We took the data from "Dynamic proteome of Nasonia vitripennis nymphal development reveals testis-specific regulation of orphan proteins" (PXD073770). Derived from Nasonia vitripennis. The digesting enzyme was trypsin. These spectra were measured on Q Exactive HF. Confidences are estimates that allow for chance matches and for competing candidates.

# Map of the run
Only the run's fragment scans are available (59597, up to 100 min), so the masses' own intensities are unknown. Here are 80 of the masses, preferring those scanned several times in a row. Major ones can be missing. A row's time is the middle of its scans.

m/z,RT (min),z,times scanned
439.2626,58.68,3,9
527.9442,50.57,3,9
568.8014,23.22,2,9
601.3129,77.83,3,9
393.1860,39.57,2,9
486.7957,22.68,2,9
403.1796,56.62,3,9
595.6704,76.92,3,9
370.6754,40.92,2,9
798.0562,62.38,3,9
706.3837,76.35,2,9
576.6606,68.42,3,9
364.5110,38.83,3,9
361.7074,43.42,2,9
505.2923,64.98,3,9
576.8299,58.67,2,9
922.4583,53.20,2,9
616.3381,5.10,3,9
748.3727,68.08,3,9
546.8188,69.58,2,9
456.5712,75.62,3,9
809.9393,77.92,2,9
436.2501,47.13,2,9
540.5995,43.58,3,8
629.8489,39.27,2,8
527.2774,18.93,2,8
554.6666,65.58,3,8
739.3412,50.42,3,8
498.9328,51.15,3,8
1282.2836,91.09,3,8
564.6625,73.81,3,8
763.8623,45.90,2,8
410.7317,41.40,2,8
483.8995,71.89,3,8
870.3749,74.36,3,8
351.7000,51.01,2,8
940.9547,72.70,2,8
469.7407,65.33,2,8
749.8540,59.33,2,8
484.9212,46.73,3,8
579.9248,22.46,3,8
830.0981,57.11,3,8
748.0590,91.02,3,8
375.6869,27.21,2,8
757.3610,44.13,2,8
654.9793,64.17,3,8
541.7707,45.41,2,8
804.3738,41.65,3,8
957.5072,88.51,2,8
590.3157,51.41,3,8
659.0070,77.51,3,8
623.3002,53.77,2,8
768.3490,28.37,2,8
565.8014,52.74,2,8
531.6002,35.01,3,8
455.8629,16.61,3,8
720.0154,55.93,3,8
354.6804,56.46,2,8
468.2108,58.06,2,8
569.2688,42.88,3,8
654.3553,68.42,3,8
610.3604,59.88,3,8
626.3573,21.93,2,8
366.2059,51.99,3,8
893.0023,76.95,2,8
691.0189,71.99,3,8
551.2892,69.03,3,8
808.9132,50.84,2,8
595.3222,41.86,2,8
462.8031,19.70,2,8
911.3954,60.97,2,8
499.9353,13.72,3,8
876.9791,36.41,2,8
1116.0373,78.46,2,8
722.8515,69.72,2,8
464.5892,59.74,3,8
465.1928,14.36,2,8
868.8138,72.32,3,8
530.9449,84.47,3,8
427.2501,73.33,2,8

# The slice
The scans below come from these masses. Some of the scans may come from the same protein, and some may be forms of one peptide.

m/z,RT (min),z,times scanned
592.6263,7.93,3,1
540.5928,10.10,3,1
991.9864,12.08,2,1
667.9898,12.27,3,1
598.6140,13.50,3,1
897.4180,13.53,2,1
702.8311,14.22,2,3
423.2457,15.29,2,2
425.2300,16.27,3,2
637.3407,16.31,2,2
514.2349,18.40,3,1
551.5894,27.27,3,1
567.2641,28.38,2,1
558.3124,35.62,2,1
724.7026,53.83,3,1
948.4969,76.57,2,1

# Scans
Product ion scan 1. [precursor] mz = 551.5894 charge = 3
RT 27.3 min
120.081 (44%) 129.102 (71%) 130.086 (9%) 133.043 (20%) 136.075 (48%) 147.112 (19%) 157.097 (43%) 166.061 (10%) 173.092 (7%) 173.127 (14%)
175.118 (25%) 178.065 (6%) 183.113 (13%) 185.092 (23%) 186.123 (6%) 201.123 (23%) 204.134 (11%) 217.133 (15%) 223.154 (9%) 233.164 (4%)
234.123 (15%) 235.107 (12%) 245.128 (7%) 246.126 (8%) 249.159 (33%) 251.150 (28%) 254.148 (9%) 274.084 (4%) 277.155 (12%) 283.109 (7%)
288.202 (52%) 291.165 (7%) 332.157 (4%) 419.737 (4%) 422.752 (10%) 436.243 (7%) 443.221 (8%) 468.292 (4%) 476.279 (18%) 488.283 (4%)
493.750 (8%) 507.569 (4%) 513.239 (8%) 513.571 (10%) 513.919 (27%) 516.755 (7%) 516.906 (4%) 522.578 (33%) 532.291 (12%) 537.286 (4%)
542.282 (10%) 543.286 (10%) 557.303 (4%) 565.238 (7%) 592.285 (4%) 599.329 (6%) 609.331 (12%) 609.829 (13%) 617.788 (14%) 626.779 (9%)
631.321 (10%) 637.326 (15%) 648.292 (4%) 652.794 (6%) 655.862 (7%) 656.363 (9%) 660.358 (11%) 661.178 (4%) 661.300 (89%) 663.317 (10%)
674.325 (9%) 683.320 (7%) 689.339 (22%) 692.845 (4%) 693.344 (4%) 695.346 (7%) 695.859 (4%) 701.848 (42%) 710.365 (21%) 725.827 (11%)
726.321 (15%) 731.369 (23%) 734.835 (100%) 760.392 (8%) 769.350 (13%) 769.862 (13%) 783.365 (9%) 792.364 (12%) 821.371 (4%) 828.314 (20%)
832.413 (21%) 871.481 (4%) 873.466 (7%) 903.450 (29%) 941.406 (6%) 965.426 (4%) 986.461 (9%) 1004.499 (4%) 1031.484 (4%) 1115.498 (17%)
Ions assigned: 147.11 [y1+ +K], 204.13 [y2+ +G], 291.17 [y3+ +S], 648.29 [y6+ +ENN], 516.76 [y9++ +RID], 617.79 [y11++ +SD], 661.30 [y12++ +S], 734.84 [y13++ +F], 783.37 [y14++ +P], 522.58 [y14+++], 185.09 [b2+ +SP], 332.16 [b3+ +F], 129.10 [y1-H2O+], 130.09 [y1-NH3+], 186.12 [y2-H2O+], 725.83 [y13-H2O++], 726.32 [y13-NH3++], 157.10 [a2+], 120.08 [Imm-F]
Proposed peptide: SPFSSDRIDENNSGK
Match confidence: 0.99
Source protein: BAT2 N-terminal domain-containing protein (A0A7M7IQ60)

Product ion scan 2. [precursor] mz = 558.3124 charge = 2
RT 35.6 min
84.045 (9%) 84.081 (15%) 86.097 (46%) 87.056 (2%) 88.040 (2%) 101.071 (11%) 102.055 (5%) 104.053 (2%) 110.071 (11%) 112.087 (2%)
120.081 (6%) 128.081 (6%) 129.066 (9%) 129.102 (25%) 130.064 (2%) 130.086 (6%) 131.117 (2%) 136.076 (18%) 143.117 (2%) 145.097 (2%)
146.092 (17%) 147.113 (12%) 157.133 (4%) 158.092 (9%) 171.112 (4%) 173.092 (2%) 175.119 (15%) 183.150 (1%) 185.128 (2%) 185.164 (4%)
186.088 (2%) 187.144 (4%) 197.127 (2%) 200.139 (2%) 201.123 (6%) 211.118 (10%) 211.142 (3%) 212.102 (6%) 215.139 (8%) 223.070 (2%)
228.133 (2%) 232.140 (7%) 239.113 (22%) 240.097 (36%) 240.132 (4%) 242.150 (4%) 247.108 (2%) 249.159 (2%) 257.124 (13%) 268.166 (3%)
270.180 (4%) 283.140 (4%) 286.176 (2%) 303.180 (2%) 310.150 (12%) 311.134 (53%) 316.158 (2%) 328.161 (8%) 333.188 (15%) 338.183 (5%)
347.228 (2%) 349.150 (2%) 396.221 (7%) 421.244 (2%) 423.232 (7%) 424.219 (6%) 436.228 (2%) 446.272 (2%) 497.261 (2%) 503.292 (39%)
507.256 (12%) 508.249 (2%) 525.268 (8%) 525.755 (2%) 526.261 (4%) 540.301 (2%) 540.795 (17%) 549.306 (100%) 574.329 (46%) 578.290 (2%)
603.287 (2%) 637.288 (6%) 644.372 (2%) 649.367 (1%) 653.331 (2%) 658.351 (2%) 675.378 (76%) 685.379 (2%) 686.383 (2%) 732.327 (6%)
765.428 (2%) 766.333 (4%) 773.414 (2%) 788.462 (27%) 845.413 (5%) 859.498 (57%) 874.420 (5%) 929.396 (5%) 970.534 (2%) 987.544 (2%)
Ions assigned: 175.12 [y1+ +R], 232.14 [y2+ +G], 333.19 [y3+ +T], 446.27 [y4+ +I], 503.29 [y5+ +G], 574.33 [y6+ +A], 675.38 [y7+ +T], 788.46 [y8+ +L], 859.50 [y9+ +A], 257.12 [b2+ +QQ], 328.16 [b3+ +A], 158.09 [y1-NH3+], 316.16 [y3-NH3+], 658.35 [y7-NH3+], 421.24 [y9-H2O++], 970.53 [y10-NH3+], 239.11 [b2-H2O+], 240.10 [b2-NH3+], 310.15 [b3-H2O+], 311.13 [b3-NH3+], 423.23 [b4-H2O+], 424.22 [b4-NH3+], 525.27 [b5-NH3+], 653.33 [b7-NH3+], 765.43 [b8-H2O+], 101.07 [a1+], 549.31 [parent-H2O++], 129.07 [internal AG], 143.12 [internal GI-CO], 145.10 [internal TA-CO], 157.13 [internal AL-CO], 171.11 [internal GI], 173.09 [internal TA], 185.13 [internal AL], 187.14 [internal LT-CO], 197.13 [internal LT-H2O], 215.14 [internal LT], 242.15 [internal AGI], 268.17 [internal ALT-H2O], 286.18 [internal ALT], 84.05 [Imm-Q-NH3], 86.10 [Imm-L/I], 112.09 [Imm-R-NH3]
Proposed peptide: QQALTAGITGR
Match confidence: 0.99
Source protein: BAT2 N-terminal domain-containing protein (A0A7M7IQ60)

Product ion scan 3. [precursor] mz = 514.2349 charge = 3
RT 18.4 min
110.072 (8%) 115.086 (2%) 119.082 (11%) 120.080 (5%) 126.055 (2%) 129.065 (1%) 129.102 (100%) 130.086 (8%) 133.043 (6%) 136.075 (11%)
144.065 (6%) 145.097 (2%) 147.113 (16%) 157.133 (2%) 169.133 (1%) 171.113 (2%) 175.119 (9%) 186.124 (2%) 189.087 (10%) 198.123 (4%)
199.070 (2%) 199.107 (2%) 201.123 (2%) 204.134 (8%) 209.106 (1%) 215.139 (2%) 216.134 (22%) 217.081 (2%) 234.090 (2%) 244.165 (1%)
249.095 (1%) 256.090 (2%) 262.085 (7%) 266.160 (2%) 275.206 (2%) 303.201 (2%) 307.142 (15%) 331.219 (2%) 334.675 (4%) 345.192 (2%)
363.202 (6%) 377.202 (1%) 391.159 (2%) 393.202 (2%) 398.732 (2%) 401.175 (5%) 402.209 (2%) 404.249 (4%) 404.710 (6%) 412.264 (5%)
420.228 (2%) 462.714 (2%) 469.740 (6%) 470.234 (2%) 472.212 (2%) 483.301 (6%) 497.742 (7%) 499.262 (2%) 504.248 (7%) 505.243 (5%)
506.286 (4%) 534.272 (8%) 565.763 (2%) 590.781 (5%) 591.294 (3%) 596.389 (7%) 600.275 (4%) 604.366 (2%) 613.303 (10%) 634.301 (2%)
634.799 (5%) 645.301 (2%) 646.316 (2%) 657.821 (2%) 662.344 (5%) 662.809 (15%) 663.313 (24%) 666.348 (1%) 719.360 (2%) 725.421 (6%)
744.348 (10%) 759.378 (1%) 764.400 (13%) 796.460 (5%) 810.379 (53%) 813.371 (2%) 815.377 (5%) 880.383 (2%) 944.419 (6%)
Ions assigned: 175.12 [y1+ +R], 331.22 [y2+ +R], 404.71 [y6++], 497.74 [y8++ +AD], 590.78 [y9++ +W], 634.30 [y10++ +S], 662.81 [y11++ +G], 217.08 [b2+ +DT], 662.34 [y5-H2O+], 199.07 [b2-H2O+], 256.09 [b3-H2O+], 189.09 [a2+], 110.07 [Imm-H], 663.31 [y11++ iso1]
Proposed peptide: DTGSWADQHPDRR
Match confidence: 0.90
Source protein: BAT2 N-terminal domain-containing protein (A0A7M7IQ60)
Likely also present: TC(+57.02)C(+57.02)TVTVGK, 2+, precursor 513.24. Ions: 147.11 [y1+], 204.13 [y2+], 262.09 [b2+], 303.20 [y3+], 404.25 [y4+], 604.37 [y6+], 764.40 [y7+]

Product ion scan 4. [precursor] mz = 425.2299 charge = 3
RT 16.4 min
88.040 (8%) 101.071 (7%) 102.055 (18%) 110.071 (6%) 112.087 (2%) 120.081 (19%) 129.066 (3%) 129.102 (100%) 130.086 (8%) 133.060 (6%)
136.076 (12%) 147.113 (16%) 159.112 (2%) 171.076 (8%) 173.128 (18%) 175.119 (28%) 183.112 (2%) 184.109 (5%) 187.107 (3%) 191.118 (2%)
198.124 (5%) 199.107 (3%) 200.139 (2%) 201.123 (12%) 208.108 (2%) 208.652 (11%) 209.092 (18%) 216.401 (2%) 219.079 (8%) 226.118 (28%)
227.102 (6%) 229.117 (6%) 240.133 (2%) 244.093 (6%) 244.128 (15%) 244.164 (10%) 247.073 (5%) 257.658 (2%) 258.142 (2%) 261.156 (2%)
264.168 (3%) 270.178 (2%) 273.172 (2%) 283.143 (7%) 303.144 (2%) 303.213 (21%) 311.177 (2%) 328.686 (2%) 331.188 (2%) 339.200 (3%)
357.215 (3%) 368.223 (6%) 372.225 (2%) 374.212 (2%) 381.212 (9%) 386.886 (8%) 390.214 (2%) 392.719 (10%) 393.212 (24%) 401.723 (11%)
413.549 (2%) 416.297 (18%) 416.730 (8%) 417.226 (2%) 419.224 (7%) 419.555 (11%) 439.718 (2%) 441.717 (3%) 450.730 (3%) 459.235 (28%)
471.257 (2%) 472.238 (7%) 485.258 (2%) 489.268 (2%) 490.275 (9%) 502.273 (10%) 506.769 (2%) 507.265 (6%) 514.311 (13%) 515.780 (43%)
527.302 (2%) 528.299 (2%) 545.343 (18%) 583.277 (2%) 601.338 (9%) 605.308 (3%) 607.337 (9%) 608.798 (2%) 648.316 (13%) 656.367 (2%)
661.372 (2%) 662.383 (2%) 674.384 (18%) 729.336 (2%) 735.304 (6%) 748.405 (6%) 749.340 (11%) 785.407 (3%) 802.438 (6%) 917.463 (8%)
Ions assigned: 175.12 [y1+ +R], 303.21 [y2+ +K], 416.30 [y3+ +I], 208.65 [y3++], 545.34 [y4+ +E], 273.17 [y4++], 674.38 [y5+ +E], 802.44 [y6+ +Q], 401.72 [y6++], 917.46 [y7+ +D], 459.24 [y7++], 515.78 [y8++ +L], 386.89 [y9+++ +K], 244.13 [b2+ +DK], 357.22 [b3+ +L], 472.24 [b4+ +D], 729.34 [b6+ +QE], 200.14 [y3-NH3++], 264.17 [y4-H2O++], 656.37 [y5-H2O+], 328.69 [y5-H2O++], 785.41 [y6-NH3+], 392.72 [y6-H2O++], 393.21 [y6-NH3++], 450.73 [y7-NH3++], 506.77 [y8-H2O++], 507.27 [y8-NH3++], 226.12 [b2-H2O+], 227.10 [b2-NH3+], 339.20 [b3-H2O+], 583.28 [b5-NH3+], 88.04 [a1+], 419.22 [parent-H2O+++], 419.56 [parent-NH3+++], 201.12 [internal LD-CO], 229.12 [internal LD], 244.09 [internal DQ], 101.07 [Imm-Q], 102.06 [Imm-E], 112.09 [Imm-R-NH3]
Proposed peptide: DKLDQEEIKR
Match confidence: 0.99
Source protein: BAT2 N-terminal domain-containing protein (A0A7M7IQ60)

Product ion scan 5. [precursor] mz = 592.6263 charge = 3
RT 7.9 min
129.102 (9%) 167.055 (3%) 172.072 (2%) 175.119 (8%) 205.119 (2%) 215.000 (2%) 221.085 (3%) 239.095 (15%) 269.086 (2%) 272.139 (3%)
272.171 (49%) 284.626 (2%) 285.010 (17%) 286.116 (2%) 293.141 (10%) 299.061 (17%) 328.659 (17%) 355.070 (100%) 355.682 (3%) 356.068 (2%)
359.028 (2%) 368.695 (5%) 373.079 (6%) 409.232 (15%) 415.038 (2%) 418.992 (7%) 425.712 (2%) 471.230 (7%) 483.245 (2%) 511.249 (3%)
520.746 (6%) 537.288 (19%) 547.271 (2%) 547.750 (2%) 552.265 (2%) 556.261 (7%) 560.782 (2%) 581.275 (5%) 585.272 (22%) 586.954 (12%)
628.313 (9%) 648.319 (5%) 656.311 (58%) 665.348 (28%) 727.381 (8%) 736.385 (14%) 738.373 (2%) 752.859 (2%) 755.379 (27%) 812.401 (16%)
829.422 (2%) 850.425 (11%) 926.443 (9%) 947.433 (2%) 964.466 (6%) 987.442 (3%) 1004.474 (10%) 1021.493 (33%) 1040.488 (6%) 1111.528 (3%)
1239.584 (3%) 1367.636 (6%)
Ions assigned: 175.12 [y1+ +R], 272.17 [y2+ +P], 409.23 [y3+ +H], 205.12 [y3++], 537.29 [y4+ +Q], 665.35 [y5+ +Q], 736.39 [y6+ +A], 368.70 [y6++], 850.43 [y7+ +N], 425.71 [y7++], 964.47 [y8+ +N], 1021.49 [y9+ +G], 511.25 [y9++], 560.78 [y10++ +V], 471.23 [b4+], 585.27 [b5+ +N], 293.14 [b5++], 656.31 [b6+ +A], 328.66 [b6++], 755.38 [b7+ +V], 812.40 [b8+ +G], 926.44 [b9+ +N], 1040.49 [b10+ +N], 520.75 [b10++], 1111.53 [b11+ +A], 556.26 [b11++], 1239.58 [b12+ +Q], 1367.64 [b13+ +Q], 752.86 [b14++ +H], 648.32 [y5-NH3+], 947.43 [y8-NH3+], 1004.47 [y9-NH3+], 552.27 [y10-NH3++], 284.63 [b5-NH3++], 547.75 [b11-NH3++], 628.31 [a6+], 727.38 [a7+], 586.95 [parent-NH3+++], 172.07 [internal GN], 286.12 [internal GNN]
Proposed peptide: RENANAVGNNAQQHPR
Match confidence: 0.99
Source protein: BAT2 N-terminal domain-containing protein (A0A7M7IQ60)

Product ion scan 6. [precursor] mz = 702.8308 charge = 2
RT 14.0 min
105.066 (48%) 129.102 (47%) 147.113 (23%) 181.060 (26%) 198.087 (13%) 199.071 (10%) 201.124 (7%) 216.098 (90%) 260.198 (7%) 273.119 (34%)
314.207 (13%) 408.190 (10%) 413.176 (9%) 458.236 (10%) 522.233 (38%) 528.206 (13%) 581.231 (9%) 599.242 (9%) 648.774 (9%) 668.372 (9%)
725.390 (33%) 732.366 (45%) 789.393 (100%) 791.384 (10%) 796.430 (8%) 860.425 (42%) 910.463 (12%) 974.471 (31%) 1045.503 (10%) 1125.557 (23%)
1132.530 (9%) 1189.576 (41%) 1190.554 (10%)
Ions assigned: 147.11 [y1+ +K], 408.19 [y3+ +NM(+15.99)], 522.23 [y4+ +N], 732.37 [y6+ +PI], 789.39 [y7+ +G], 860.43 [y8+ +A], 974.47 [y9+ +N], 1045.50 [y10+ +A], 1132.53 [y11+ +S], 1189.58 [y12+ +G], 216.10 [b2+ +SQ], 273.12 [b3+ +G], 129.10 [y1-H2O+], 458.24 [y4-CH4SO+], 668.37 [y6-CH4SO+], 725.39 [y7-CH4SO+], 796.43 [y8-CH4SO+], 1125.56 [y12-CH4SO+], 198.09 [b2-H2O+], 199.07 [b2-NH3+], 413.18 [b5-H2O+], 528.21 [b6-NH3+], 599.24 [b7-NH3+]
Proposed peptide: SQGSANAGPINNM(+15.99)K
Match confidence: 0.99
Source protein: BAT2 N-terminal domain-containing protein (A0A7M7IQ60)

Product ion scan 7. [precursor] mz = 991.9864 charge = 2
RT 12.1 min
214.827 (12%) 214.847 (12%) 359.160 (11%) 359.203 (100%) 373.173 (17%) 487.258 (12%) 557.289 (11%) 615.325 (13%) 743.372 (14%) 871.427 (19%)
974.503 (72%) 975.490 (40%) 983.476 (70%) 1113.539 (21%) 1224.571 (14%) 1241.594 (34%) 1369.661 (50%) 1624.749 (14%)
Ions assigned: 359.20 [y3+ +PSR], 487.26 [y4+ +Q], 615.33 [y5+ +Q], 743.37 [y6+ +Q], 871.43 [y7+ +Q], 1113.54 [y9+ +QN], 1241.59 [y10+ +Q], 1369.66 [y11+ +Q], 373.17 [b3+ +KED], 1624.75 [b13+], 1224.57 [y10-NH3+], 983.48 [parent-NH3++]
Proposed peptide: KEDQLQQQNQQQQPSR
Match confidence: 0.99
Source protein: BAT2 N-terminal domain-containing protein (A0A7M7IQ60)

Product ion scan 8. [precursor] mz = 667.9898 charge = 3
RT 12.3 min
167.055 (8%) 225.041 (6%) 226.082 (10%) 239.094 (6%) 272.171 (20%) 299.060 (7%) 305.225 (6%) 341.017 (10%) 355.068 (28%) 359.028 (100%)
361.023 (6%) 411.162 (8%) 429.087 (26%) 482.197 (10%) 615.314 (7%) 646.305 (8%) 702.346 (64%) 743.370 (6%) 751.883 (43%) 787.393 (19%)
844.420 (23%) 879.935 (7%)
Ions assigned: 272.17 [y2+ +PR], 702.35 [y12++], 751.88 [y13++ +V], 787.39 [y14++ +A], 844.42 [y15++ +N], 879.94 [y16++ +A], 743.37 [y13-NH3++], 226.08 [b2-H2O+], 411.16 [b4-H2O+], 482.20 [b5-H2O+]
Proposed peptide: ENANAVGNNAQQHPREPR
Match confidence: 0.90
Source protein: BAT2 N-terminal domain-containing protein (A0A7M7IQ60)

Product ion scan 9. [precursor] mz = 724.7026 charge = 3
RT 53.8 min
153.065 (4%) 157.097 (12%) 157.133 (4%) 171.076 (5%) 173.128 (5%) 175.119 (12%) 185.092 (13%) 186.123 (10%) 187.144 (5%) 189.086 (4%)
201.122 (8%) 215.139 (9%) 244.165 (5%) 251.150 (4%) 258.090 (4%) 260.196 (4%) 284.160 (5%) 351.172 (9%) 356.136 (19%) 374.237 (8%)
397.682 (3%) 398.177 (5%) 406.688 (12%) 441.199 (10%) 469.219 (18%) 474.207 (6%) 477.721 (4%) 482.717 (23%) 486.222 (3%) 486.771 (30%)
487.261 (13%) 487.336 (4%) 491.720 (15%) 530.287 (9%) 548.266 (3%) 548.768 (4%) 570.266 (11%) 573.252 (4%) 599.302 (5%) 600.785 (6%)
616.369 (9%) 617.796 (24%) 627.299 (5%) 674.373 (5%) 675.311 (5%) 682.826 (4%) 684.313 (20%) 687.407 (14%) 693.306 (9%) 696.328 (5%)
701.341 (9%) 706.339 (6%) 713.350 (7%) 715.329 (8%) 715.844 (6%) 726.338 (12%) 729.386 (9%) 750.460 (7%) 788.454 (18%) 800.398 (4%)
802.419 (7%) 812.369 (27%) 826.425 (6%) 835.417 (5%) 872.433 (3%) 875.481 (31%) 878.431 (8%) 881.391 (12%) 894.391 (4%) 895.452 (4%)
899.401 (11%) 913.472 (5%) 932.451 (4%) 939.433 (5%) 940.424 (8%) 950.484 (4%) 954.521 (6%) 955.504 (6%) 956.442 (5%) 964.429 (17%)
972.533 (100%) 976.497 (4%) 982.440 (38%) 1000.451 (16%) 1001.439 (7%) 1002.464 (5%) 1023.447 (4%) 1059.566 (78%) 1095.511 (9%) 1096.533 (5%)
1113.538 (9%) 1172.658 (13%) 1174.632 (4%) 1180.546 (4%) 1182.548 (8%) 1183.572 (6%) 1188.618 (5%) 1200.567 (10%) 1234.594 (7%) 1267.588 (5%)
Ions assigned: 260.20 [y2+ +LK], 374.24 [y3+ +N], 244.17 [y4++ +L], 616.37 [y5+ +E], 687.41 [y6+ +A], 788.45 [y7+ +T], 875.48 [y8+ +S], 972.53 [y9+ +P], 486.77 [y9++], 1059.57 [y10+ +S], 530.29 [y10++], 1172.66 [y11+ +I], 356.14 [b3+ +SMH], 469.22 [b4+ +I], 570.27 [b5+ +T], 627.30 [b6+ +G], 684.31 [b7+ +G], 812.37 [b8+ +Q], 406.69 [b8++], 899.40 [b9+ +S], 1000.45 [b10+ +T], 1113.54 [b11+ +I], 1200.57 [b12+ +S], 600.79 [b12++], 954.52 [y9-H2O+], 955.50 [y9-NH3+], 397.68 [b8-H2O++], 398.18 [b8-NH3++], 881.39 [b9-H2O+], 441.20 [b9-H2O++], 982.44 [b10-H2O+], 491.72 [b10-H2O++], 1095.51 [b11-H2O+], 548.27 [b11-H2O++], 1182.55 [b12-H2O+], 157.10 [internal SP-CO], 171.08 [internal ST-H2O], 173.13 [internal IS-CO], 185.09 [internal SP], 187.14 [internal IT-CO], 189.09 [internal ST], 201.12 [internal IS], 215.14 [internal IT], 251.15 [internal HI], 486.22 [internal PSTAE], 599.30 [internal PSTAEL]
Proposed peptide: SMHITGGQSTISPSTAELNLK
Match confidence: 0.99
Source protein: BAT2 N-terminal domain-containing protein (A0A7M7IQ60)

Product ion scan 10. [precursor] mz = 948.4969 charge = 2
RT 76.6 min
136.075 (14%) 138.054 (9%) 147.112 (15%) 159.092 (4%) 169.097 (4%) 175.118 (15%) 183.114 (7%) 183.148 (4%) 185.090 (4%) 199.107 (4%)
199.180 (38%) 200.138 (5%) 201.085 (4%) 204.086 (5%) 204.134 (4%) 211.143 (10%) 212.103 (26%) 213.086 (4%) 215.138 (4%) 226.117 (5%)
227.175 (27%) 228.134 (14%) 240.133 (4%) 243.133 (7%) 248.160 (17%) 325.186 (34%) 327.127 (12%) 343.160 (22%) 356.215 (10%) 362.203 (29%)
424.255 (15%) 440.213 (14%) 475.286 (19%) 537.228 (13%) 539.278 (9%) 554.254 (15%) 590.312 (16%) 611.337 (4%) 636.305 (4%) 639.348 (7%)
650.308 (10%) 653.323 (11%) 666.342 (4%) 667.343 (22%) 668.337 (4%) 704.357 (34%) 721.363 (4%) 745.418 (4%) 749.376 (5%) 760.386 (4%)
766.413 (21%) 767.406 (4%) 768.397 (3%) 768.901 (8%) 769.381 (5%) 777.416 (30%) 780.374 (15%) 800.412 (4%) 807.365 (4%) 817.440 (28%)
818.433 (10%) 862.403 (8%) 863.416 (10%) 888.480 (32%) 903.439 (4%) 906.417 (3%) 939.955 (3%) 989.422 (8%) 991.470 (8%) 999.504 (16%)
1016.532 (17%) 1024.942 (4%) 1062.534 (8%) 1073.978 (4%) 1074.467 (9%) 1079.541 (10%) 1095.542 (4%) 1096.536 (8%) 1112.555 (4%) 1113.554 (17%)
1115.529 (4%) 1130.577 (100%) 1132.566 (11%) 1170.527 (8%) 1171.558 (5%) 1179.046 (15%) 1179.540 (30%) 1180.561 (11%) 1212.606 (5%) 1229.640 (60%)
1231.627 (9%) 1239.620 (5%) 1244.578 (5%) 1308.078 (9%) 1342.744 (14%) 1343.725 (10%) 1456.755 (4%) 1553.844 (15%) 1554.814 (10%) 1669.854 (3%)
Ions assigned: 147.11 [y1+ +K], 248.16 [y2+ +T], 362.20 [y3+ +N], 475.29 [y4+ +I], 590.31 [y5+ +D], 704.36 [y6+ +N], 817.44 [y7+ +L], 888.48 [y8+ +A], 1016.53 [y9+ +Q], 1130.58 [y10+ +N], 1229.64 [y11+ +V], 1342.74 [y12+ +L], 1456.76 [y13+ +N], 1553.84 [y14+ +P], 777.42 [y14++], 228.13 [b2+ +LN], 343.16 [b3+ +D], 440.21 [b4+ +P], 554.25 [b5+ +N], 667.34 [b6+ +L], 766.41 [b7+ +V], 1079.54 [b10+ +NQA], 800.41 [y7-NH3+], 999.50 [y9-NH3+], 1112.56 [y10-H2O+], 1113.55 [y10-NH3+], 1212.61 [y11-NH3+], 768.90 [y14-NH3++], 537.23 [b5-NH3+], 650.31 [b6-NH3+], 749.38 [b7-NH3+], 863.42 [b8-NH3+], 991.47 [b9-NH3+], 1062.53 [b10-NH3+], 200.14 [a2+], 639.35 [a6+], 185.09 [internal DP-CO], 212.10 [internal PN], 213.09 [internal DP], 325.19 [internal PNL], 327.13 [internal NDP], 424.26 [internal PNLV]
Proposed peptide: LNDPNLVNQALNDINTK
Match confidence: 0.99
Source protein: BAT2 N-terminal domain-containing protein (A0A7M7IQ60)

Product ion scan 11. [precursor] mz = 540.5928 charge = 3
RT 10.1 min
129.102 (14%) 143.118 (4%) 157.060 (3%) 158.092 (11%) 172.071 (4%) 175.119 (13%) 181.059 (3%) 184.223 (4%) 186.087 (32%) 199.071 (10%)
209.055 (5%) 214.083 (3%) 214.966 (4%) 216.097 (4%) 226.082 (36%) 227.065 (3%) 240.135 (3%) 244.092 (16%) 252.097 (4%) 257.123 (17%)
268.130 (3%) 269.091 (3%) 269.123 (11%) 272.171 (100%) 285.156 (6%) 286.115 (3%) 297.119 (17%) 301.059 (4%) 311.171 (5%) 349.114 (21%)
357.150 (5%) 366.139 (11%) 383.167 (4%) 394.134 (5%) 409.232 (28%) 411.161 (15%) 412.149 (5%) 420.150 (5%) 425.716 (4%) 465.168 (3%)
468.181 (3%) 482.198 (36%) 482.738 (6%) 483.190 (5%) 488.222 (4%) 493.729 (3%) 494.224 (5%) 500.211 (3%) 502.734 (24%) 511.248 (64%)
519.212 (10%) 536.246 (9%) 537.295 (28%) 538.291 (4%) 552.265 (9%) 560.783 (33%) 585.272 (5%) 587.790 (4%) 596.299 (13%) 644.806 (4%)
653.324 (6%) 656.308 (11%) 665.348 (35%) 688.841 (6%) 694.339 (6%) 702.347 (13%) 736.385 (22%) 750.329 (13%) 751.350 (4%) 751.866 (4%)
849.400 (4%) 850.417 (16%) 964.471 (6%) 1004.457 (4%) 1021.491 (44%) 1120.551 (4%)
Relative to scan 5, the neutral mass is about 156.10 Da lighter. Recurring here: scan 5's y4+, y5+, y6+, y7++, y8+, y9+, y9++ and y10++. Shifted by that mass: that scan's b6+ to 500.21 (b5+ here).
Ions assigned: 175.12 [y1+ +R], 272.17 [y2+ +P], 409.23 [y3+ +H], 537.30 [y4+ +Q], 665.35 [y5+ +Q], 736.39 [y6+ +A], 425.72 [y7++ +N], 964.47 [y8+ +N], 482.74 [y8++], 1021.49 [y9+ +G], 511.25 [y9++], 1120.55 [y10+ +V], 560.78 [y10++], 596.30 [y11++ +A], 653.32 [y12++ +N], 688.84 [y13++ +A], 244.09 [b2+ +EN], 500.21 [b5+ +ANA], 158.09 [y1-NH3+], 1004.46 [y9-NH3+], 502.73 [y9-NH3++], 552.27 [y10-NH3++], 587.79 [y11-NH3++], 644.81 [y12-NH3++], 226.08 [b2-H2O+], 227.07 [b2-NH3+], 297.12 [b3-H2O+], 411.16 [b4-H2O+], 412.15 [b4-NH3+], 482.20 [b5-H2O+], 216.10 [a2+], 172.07 [internal GN], 186.09 [internal NA], 257.12 [internal QQ], 285.16 [internal NAV], 286.12 [internal GNN], 357.15 [internal GNNA]
Proposed peptide: ENANAVGNNAQQHPR
Match confidence: 0.99
Source protein: BAT2 N-terminal domain-containing protein (A0A7M7IQ60)

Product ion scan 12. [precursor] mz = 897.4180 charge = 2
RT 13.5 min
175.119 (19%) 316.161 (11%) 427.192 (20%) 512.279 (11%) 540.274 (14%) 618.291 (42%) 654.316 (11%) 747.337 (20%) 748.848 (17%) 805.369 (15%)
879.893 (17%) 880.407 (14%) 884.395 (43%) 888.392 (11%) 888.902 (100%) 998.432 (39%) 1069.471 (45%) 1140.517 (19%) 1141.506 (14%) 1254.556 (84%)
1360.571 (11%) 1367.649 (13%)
Ions assigned: 175.12 [y1+ +R], 618.29 [y7+], 747.34 [y8+ +E], 884.40 [y9+ +H], 998.43 [y10+ +N], 1069.47 [y11+ +A], 1140.52 [y12+ +A], 1254.56 [y13+ +N], 1367.65 [y14+ +L], 805.37 [y16++ +NQ], 427.19 [b4+], 540.27 [b5+ +L], 654.32 [b6+ +N], 1360.57 [b14-NH3+], 512.28 [a5+], 888.90 [parent-NH3++]
Proposed peptide: SPNQLNAANHEGSGGNAR
Match confidence: 0.99
Source protein: BAT2 N-terminal domain-containing protein (A0A7M7IQ60)

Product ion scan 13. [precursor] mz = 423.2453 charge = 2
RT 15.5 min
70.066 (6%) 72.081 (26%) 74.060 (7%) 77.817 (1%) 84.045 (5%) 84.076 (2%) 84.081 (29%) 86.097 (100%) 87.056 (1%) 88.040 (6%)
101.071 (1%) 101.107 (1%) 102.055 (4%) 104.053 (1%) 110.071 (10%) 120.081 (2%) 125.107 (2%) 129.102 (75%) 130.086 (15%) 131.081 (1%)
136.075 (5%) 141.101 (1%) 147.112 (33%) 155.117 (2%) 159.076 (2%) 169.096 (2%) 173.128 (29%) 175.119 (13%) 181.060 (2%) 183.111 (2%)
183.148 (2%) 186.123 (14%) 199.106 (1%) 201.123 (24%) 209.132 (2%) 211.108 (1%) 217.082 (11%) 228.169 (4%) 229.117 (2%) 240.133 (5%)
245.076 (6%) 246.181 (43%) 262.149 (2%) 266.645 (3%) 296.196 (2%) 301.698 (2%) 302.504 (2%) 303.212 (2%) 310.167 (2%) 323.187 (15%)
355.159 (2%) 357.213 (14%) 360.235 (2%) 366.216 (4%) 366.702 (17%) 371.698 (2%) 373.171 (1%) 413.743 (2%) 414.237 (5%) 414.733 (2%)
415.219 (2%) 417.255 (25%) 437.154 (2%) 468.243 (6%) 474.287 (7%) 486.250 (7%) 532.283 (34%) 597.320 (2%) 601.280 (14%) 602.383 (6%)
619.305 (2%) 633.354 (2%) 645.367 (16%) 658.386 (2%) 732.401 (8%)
Ions assigned: 175.12 [y1+ +R], 303.21 [y2+ +K], 360.24 [y3+ +G], 417.26 [y4+ +G], 209.13 [y4++], 532.28 [y5+ +D], 266.65 [y5++], 645.37 [y6+ +I], 323.19 [y6++], 732.40 [y7+ +S], 366.70 [y7++], 201.12 [b2+ +LS], 486.25 [b5+ +IDG], 183.11 [b2-H2O+], 296.20 [b3-H2O+], 468.24 [b5-H2O+], 173.13 [a2+], 414.24 [parent-H2O++], 414.73 [parent-NH3++], 186.12 [internal GK], 229.12 [internal ID], 373.17 [internal SIDG], 84.08 [Imm-K-NH3], 86.10 [Imm-L/I], 88.04 [Imm-D], 101.11 [Imm-K]
Proposed peptide: LSIDGGKR
Match confidence: 0.99
Source protein: BAT2 N-terminal domain-containing protein (A0A7M7IQ60)

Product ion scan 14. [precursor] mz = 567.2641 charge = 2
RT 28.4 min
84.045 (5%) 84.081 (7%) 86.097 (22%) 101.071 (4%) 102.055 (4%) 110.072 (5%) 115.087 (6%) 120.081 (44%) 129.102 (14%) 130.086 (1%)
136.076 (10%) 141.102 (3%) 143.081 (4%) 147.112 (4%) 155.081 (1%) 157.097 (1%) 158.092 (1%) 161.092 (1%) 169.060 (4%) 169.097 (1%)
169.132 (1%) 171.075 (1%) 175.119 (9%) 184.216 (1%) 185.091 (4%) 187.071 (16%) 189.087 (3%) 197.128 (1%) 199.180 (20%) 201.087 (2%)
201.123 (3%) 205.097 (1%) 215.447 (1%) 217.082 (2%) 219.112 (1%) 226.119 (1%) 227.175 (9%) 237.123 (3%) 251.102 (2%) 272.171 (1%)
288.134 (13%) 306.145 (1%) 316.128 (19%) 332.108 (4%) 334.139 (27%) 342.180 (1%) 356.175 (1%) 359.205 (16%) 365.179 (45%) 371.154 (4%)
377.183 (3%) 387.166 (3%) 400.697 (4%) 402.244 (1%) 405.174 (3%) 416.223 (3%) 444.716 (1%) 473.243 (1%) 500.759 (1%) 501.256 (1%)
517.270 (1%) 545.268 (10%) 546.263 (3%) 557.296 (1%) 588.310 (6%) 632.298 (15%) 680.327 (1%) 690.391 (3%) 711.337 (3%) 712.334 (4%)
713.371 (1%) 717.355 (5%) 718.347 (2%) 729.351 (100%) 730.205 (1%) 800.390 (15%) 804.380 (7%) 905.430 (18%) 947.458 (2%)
Ions assigned: 175.12 [y1+ +R], 359.21 [y3+ +PS], 545.27 [y5+ +GE], 632.30 [y6+ +S], 729.35 [y7+ +P], 365.18 [y7++], 800.39 [y8+ +A], 400.70 [y8++], 947.46 [y9+ +F], 187.07 [b2+ +EG], 334.14 [b3+ +F], 405.17 [b4+ +A], 158.09 [y1-NH3+], 342.18 [y3-NH3+], 711.34 [y7-H2O+], 356.18 [y7-H2O++], 169.06 [b2-H2O+], 316.13 [b3-H2O+], 387.17 [b4-H2O+], 102.06 [a1+], 306.15 [a3+], 377.18 [a4+], 141.10 [internal AP-CO], 157.10 [internal PS-CO], 169.10 [internal AP], 185.09 [internal PS], 205.10 [internal GF], 219.11 [internal FA], 371.15 [internal PSGE], 84.05 [Imm-E-H2O], 120.08 [Imm-F]
Proposed peptide: EGFAPSGEPSR
Match confidence: 0.99
Source protein: BAT2 N-terminal domain-containing protein (A0A7M7IQ60)
Likely also present: LLTSEGEVQR, 2+, precursor 566.30. Ions: 227.18 [b2+], 402.24 [y3+], 588.31 [y5+], 717.36 [y6+], 804.38 [y7+], 905.43 [y8+]

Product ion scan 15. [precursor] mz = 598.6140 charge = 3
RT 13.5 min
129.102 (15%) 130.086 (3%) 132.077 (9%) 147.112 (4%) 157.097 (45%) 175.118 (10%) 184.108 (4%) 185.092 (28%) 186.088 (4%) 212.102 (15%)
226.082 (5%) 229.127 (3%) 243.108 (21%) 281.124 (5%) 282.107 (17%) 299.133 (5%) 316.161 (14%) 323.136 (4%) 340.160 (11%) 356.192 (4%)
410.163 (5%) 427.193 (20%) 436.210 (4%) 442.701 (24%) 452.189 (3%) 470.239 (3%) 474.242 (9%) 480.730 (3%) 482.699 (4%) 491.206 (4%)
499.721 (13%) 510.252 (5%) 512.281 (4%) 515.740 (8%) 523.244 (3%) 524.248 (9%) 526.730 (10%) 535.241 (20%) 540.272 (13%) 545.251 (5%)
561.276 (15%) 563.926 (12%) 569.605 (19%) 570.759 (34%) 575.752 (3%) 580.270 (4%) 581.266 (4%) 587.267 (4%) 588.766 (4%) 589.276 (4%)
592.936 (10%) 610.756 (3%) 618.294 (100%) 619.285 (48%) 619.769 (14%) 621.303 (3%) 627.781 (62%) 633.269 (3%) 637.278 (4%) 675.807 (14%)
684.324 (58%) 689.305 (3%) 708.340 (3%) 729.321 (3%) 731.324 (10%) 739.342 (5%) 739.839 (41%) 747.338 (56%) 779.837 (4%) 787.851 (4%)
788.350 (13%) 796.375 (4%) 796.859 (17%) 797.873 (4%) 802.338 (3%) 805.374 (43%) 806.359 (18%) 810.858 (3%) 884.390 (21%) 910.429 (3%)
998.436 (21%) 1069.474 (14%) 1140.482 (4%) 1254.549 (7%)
The same neutral mass as scan 12, at another charge and at about the same time. The peaks in common include that scan's y1+, y7+, y8+, y9+, y10+, y11+, y13+ and y16++.
Ions assigned: 175.12 [y1+ +R], 474.24 [y5+], 561.28 [y6+ +S], 618.29 [y7+ +G], 747.34 [y8+ +E], 884.39 [y9+ +H], 442.70 [y9++], 998.44 [y10+ +N], 499.72 [y10++], 1069.47 [y11+ +A], 535.24 [y11++], 570.76 [y12++ +A], 1254.55 [y13+ +N], 627.78 [y13++], 684.32 [y14++ +L], 805.37 [y16++ +NQ], 569.61 [y17+++ +P], 185.09 [b2+ +SP], 299.13 [b3+ +N], 427.19 [b4+ +Q], 540.27 [b5+ +L], 910.43 [b9+], 524.25 [b10++ +H], 588.77 [b11++ +E], 689.31 [b14++ +GSG], 229.13 [y2-NH3+], 729.32 [y8-H2O+], 491.21 [y10-NH3++], 526.73 [y11-NH3++], 675.81 [y14-NH3++], 739.34 [y15-H2O++], 739.84 [y15-NH3++], 796.38 [y16-H2O++], 796.86 [y16-NH3++], 281.12 [b3-H2O+], 282.11 [b3-NH3+], 410.16 [b4-NH3+], 523.24 [b5-NH3+], 515.74 [b10-NH3++], 157.10 [a2+], 512.28 [a5+], 592.94 [parent-NH3+++], 184.11 [internal PN-CO], 186.09 [internal NA], 212.10 [internal PN], 243.11 [internal NQ], 340.16 [internal PNQ], 356.19 [internal NQL], 452.19 [internal ANHE]
Proposed peptide: SPNQLNAANHEGSGGNAR
Match confidence: 0.99
Source protein: BAT2 N-terminal domain-containing protein (A0A7M7IQ60)

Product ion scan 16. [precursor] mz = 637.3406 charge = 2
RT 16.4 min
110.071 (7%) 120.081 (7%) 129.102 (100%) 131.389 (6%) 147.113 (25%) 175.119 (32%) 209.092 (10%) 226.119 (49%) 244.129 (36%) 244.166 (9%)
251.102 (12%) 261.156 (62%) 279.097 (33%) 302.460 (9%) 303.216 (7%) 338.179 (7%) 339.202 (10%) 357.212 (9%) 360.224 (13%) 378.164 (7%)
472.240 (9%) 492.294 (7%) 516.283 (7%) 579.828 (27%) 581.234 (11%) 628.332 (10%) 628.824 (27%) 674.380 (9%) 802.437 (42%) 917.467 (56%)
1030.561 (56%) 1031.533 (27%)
Same neutral mass as scan 4, at another charge and at about the same time. Shared peaks include that scan's b2+, b3+, b4+, y1+, y2+, y5+, y6+ and y7+.
Ions assigned: 175.12 [y1+ +R], 303.22 [y2+ +K], 674.38 [y5+ +EEI], 802.44 [y6+ +Q], 917.47 [y7+ +D], 1030.56 [y8+ +L], 579.83 [y9++ +K], 244.13 [b2+ +DK], 357.21 [b3+ +L], 472.24 [b4+ +D], 226.12 [b2-H2O+], 339.20 [b3-H2O+], 628.33 [parent-H2O++], 628.82 [parent-NH3++]
Proposed peptide: DKLDQEEIKR
Match confidence: 0.99
Source protein: BAT2 N-terminal domain-containing protein (A0A7M7IQ60)

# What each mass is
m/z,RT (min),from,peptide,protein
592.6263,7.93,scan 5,RENANAVGNNAQQHPR,BAT2 N-terminal domain-containing protein (A0A7M7IQ60)
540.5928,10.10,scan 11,ENANAVGNNAQQHPR,BAT2 N-terminal domain-containing protein (A0A7M7IQ60)
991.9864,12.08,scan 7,KEDQLQQQNQQQQPSR,BAT2 N-terminal domain-containing protein (A0A7M7IQ60)
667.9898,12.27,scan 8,ENANAVGNNAQQHPREPR,BAT2 N-terminal domain-containing protein (A0A7M7IQ60)
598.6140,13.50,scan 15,SPNQLNAANHEGSGGNAR,BAT2 N-terminal domain-containing protein (A0A7M7IQ60)
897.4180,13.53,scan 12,SPNQLNAANHEGSGGNAR,BAT2 N-terminal domain-containing protein (A0A7M7IQ60)
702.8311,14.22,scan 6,SQGSANAGPINNM(+15.99)K,BAT2 N-terminal domain-containing protein (A0A7M7IQ60)
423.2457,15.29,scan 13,LSIDGGKR,BAT2 N-terminal domain-containing protein (A0A7M7IQ60)
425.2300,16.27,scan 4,DKLDQEEIKR,BAT2 N-terminal domain-containing protein (A0A7M7IQ60)
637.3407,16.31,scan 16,DKLDQEEIKR,BAT2 N-terminal domain-containing protein (A0A7M7IQ60)
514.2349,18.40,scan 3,DTGSWADQHPDRR,BAT2 N-terminal domain-containing protein (A0A7M7IQ60)
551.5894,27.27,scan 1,SPFSSDRIDENNSGK,BAT2 N-terminal domain-containing protein (A0A7M7IQ60)
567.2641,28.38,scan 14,EGFAPSGEPSR,BAT2 N-terminal domain-containing protein (A0A7M7IQ60)
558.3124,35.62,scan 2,QQALTAGITGR,BAT2 N-terminal domain-containing protein (A0A7M7IQ60)
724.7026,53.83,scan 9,SMHITGGQSTISPSTAELNLK,BAT2 N-terminal domain-containing protein (A0A7M7IQ60)
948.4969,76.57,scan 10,LNDPNLVNQALNDINTK,BAT2 N-terminal domain-containing protein (A0A7M7IQ60)

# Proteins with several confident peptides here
- Scans 1, 2, 3, 4, 5, 6, 7, 8, 9, 10, 11, 12, 13, 14, 15 and 16: 14 peptides of BAT2 N-terminal domain-containing protein (A0A7M7IQ60). These scans cover residues 872-884, 1075-1084, 1177-1184, 1365-1380, 1442-1452, 1486-1500, 1533-1543, 1547-1564, 1643-1661, 1740-1753, 1771-1787 and 2195-2215 of its 2867 residues.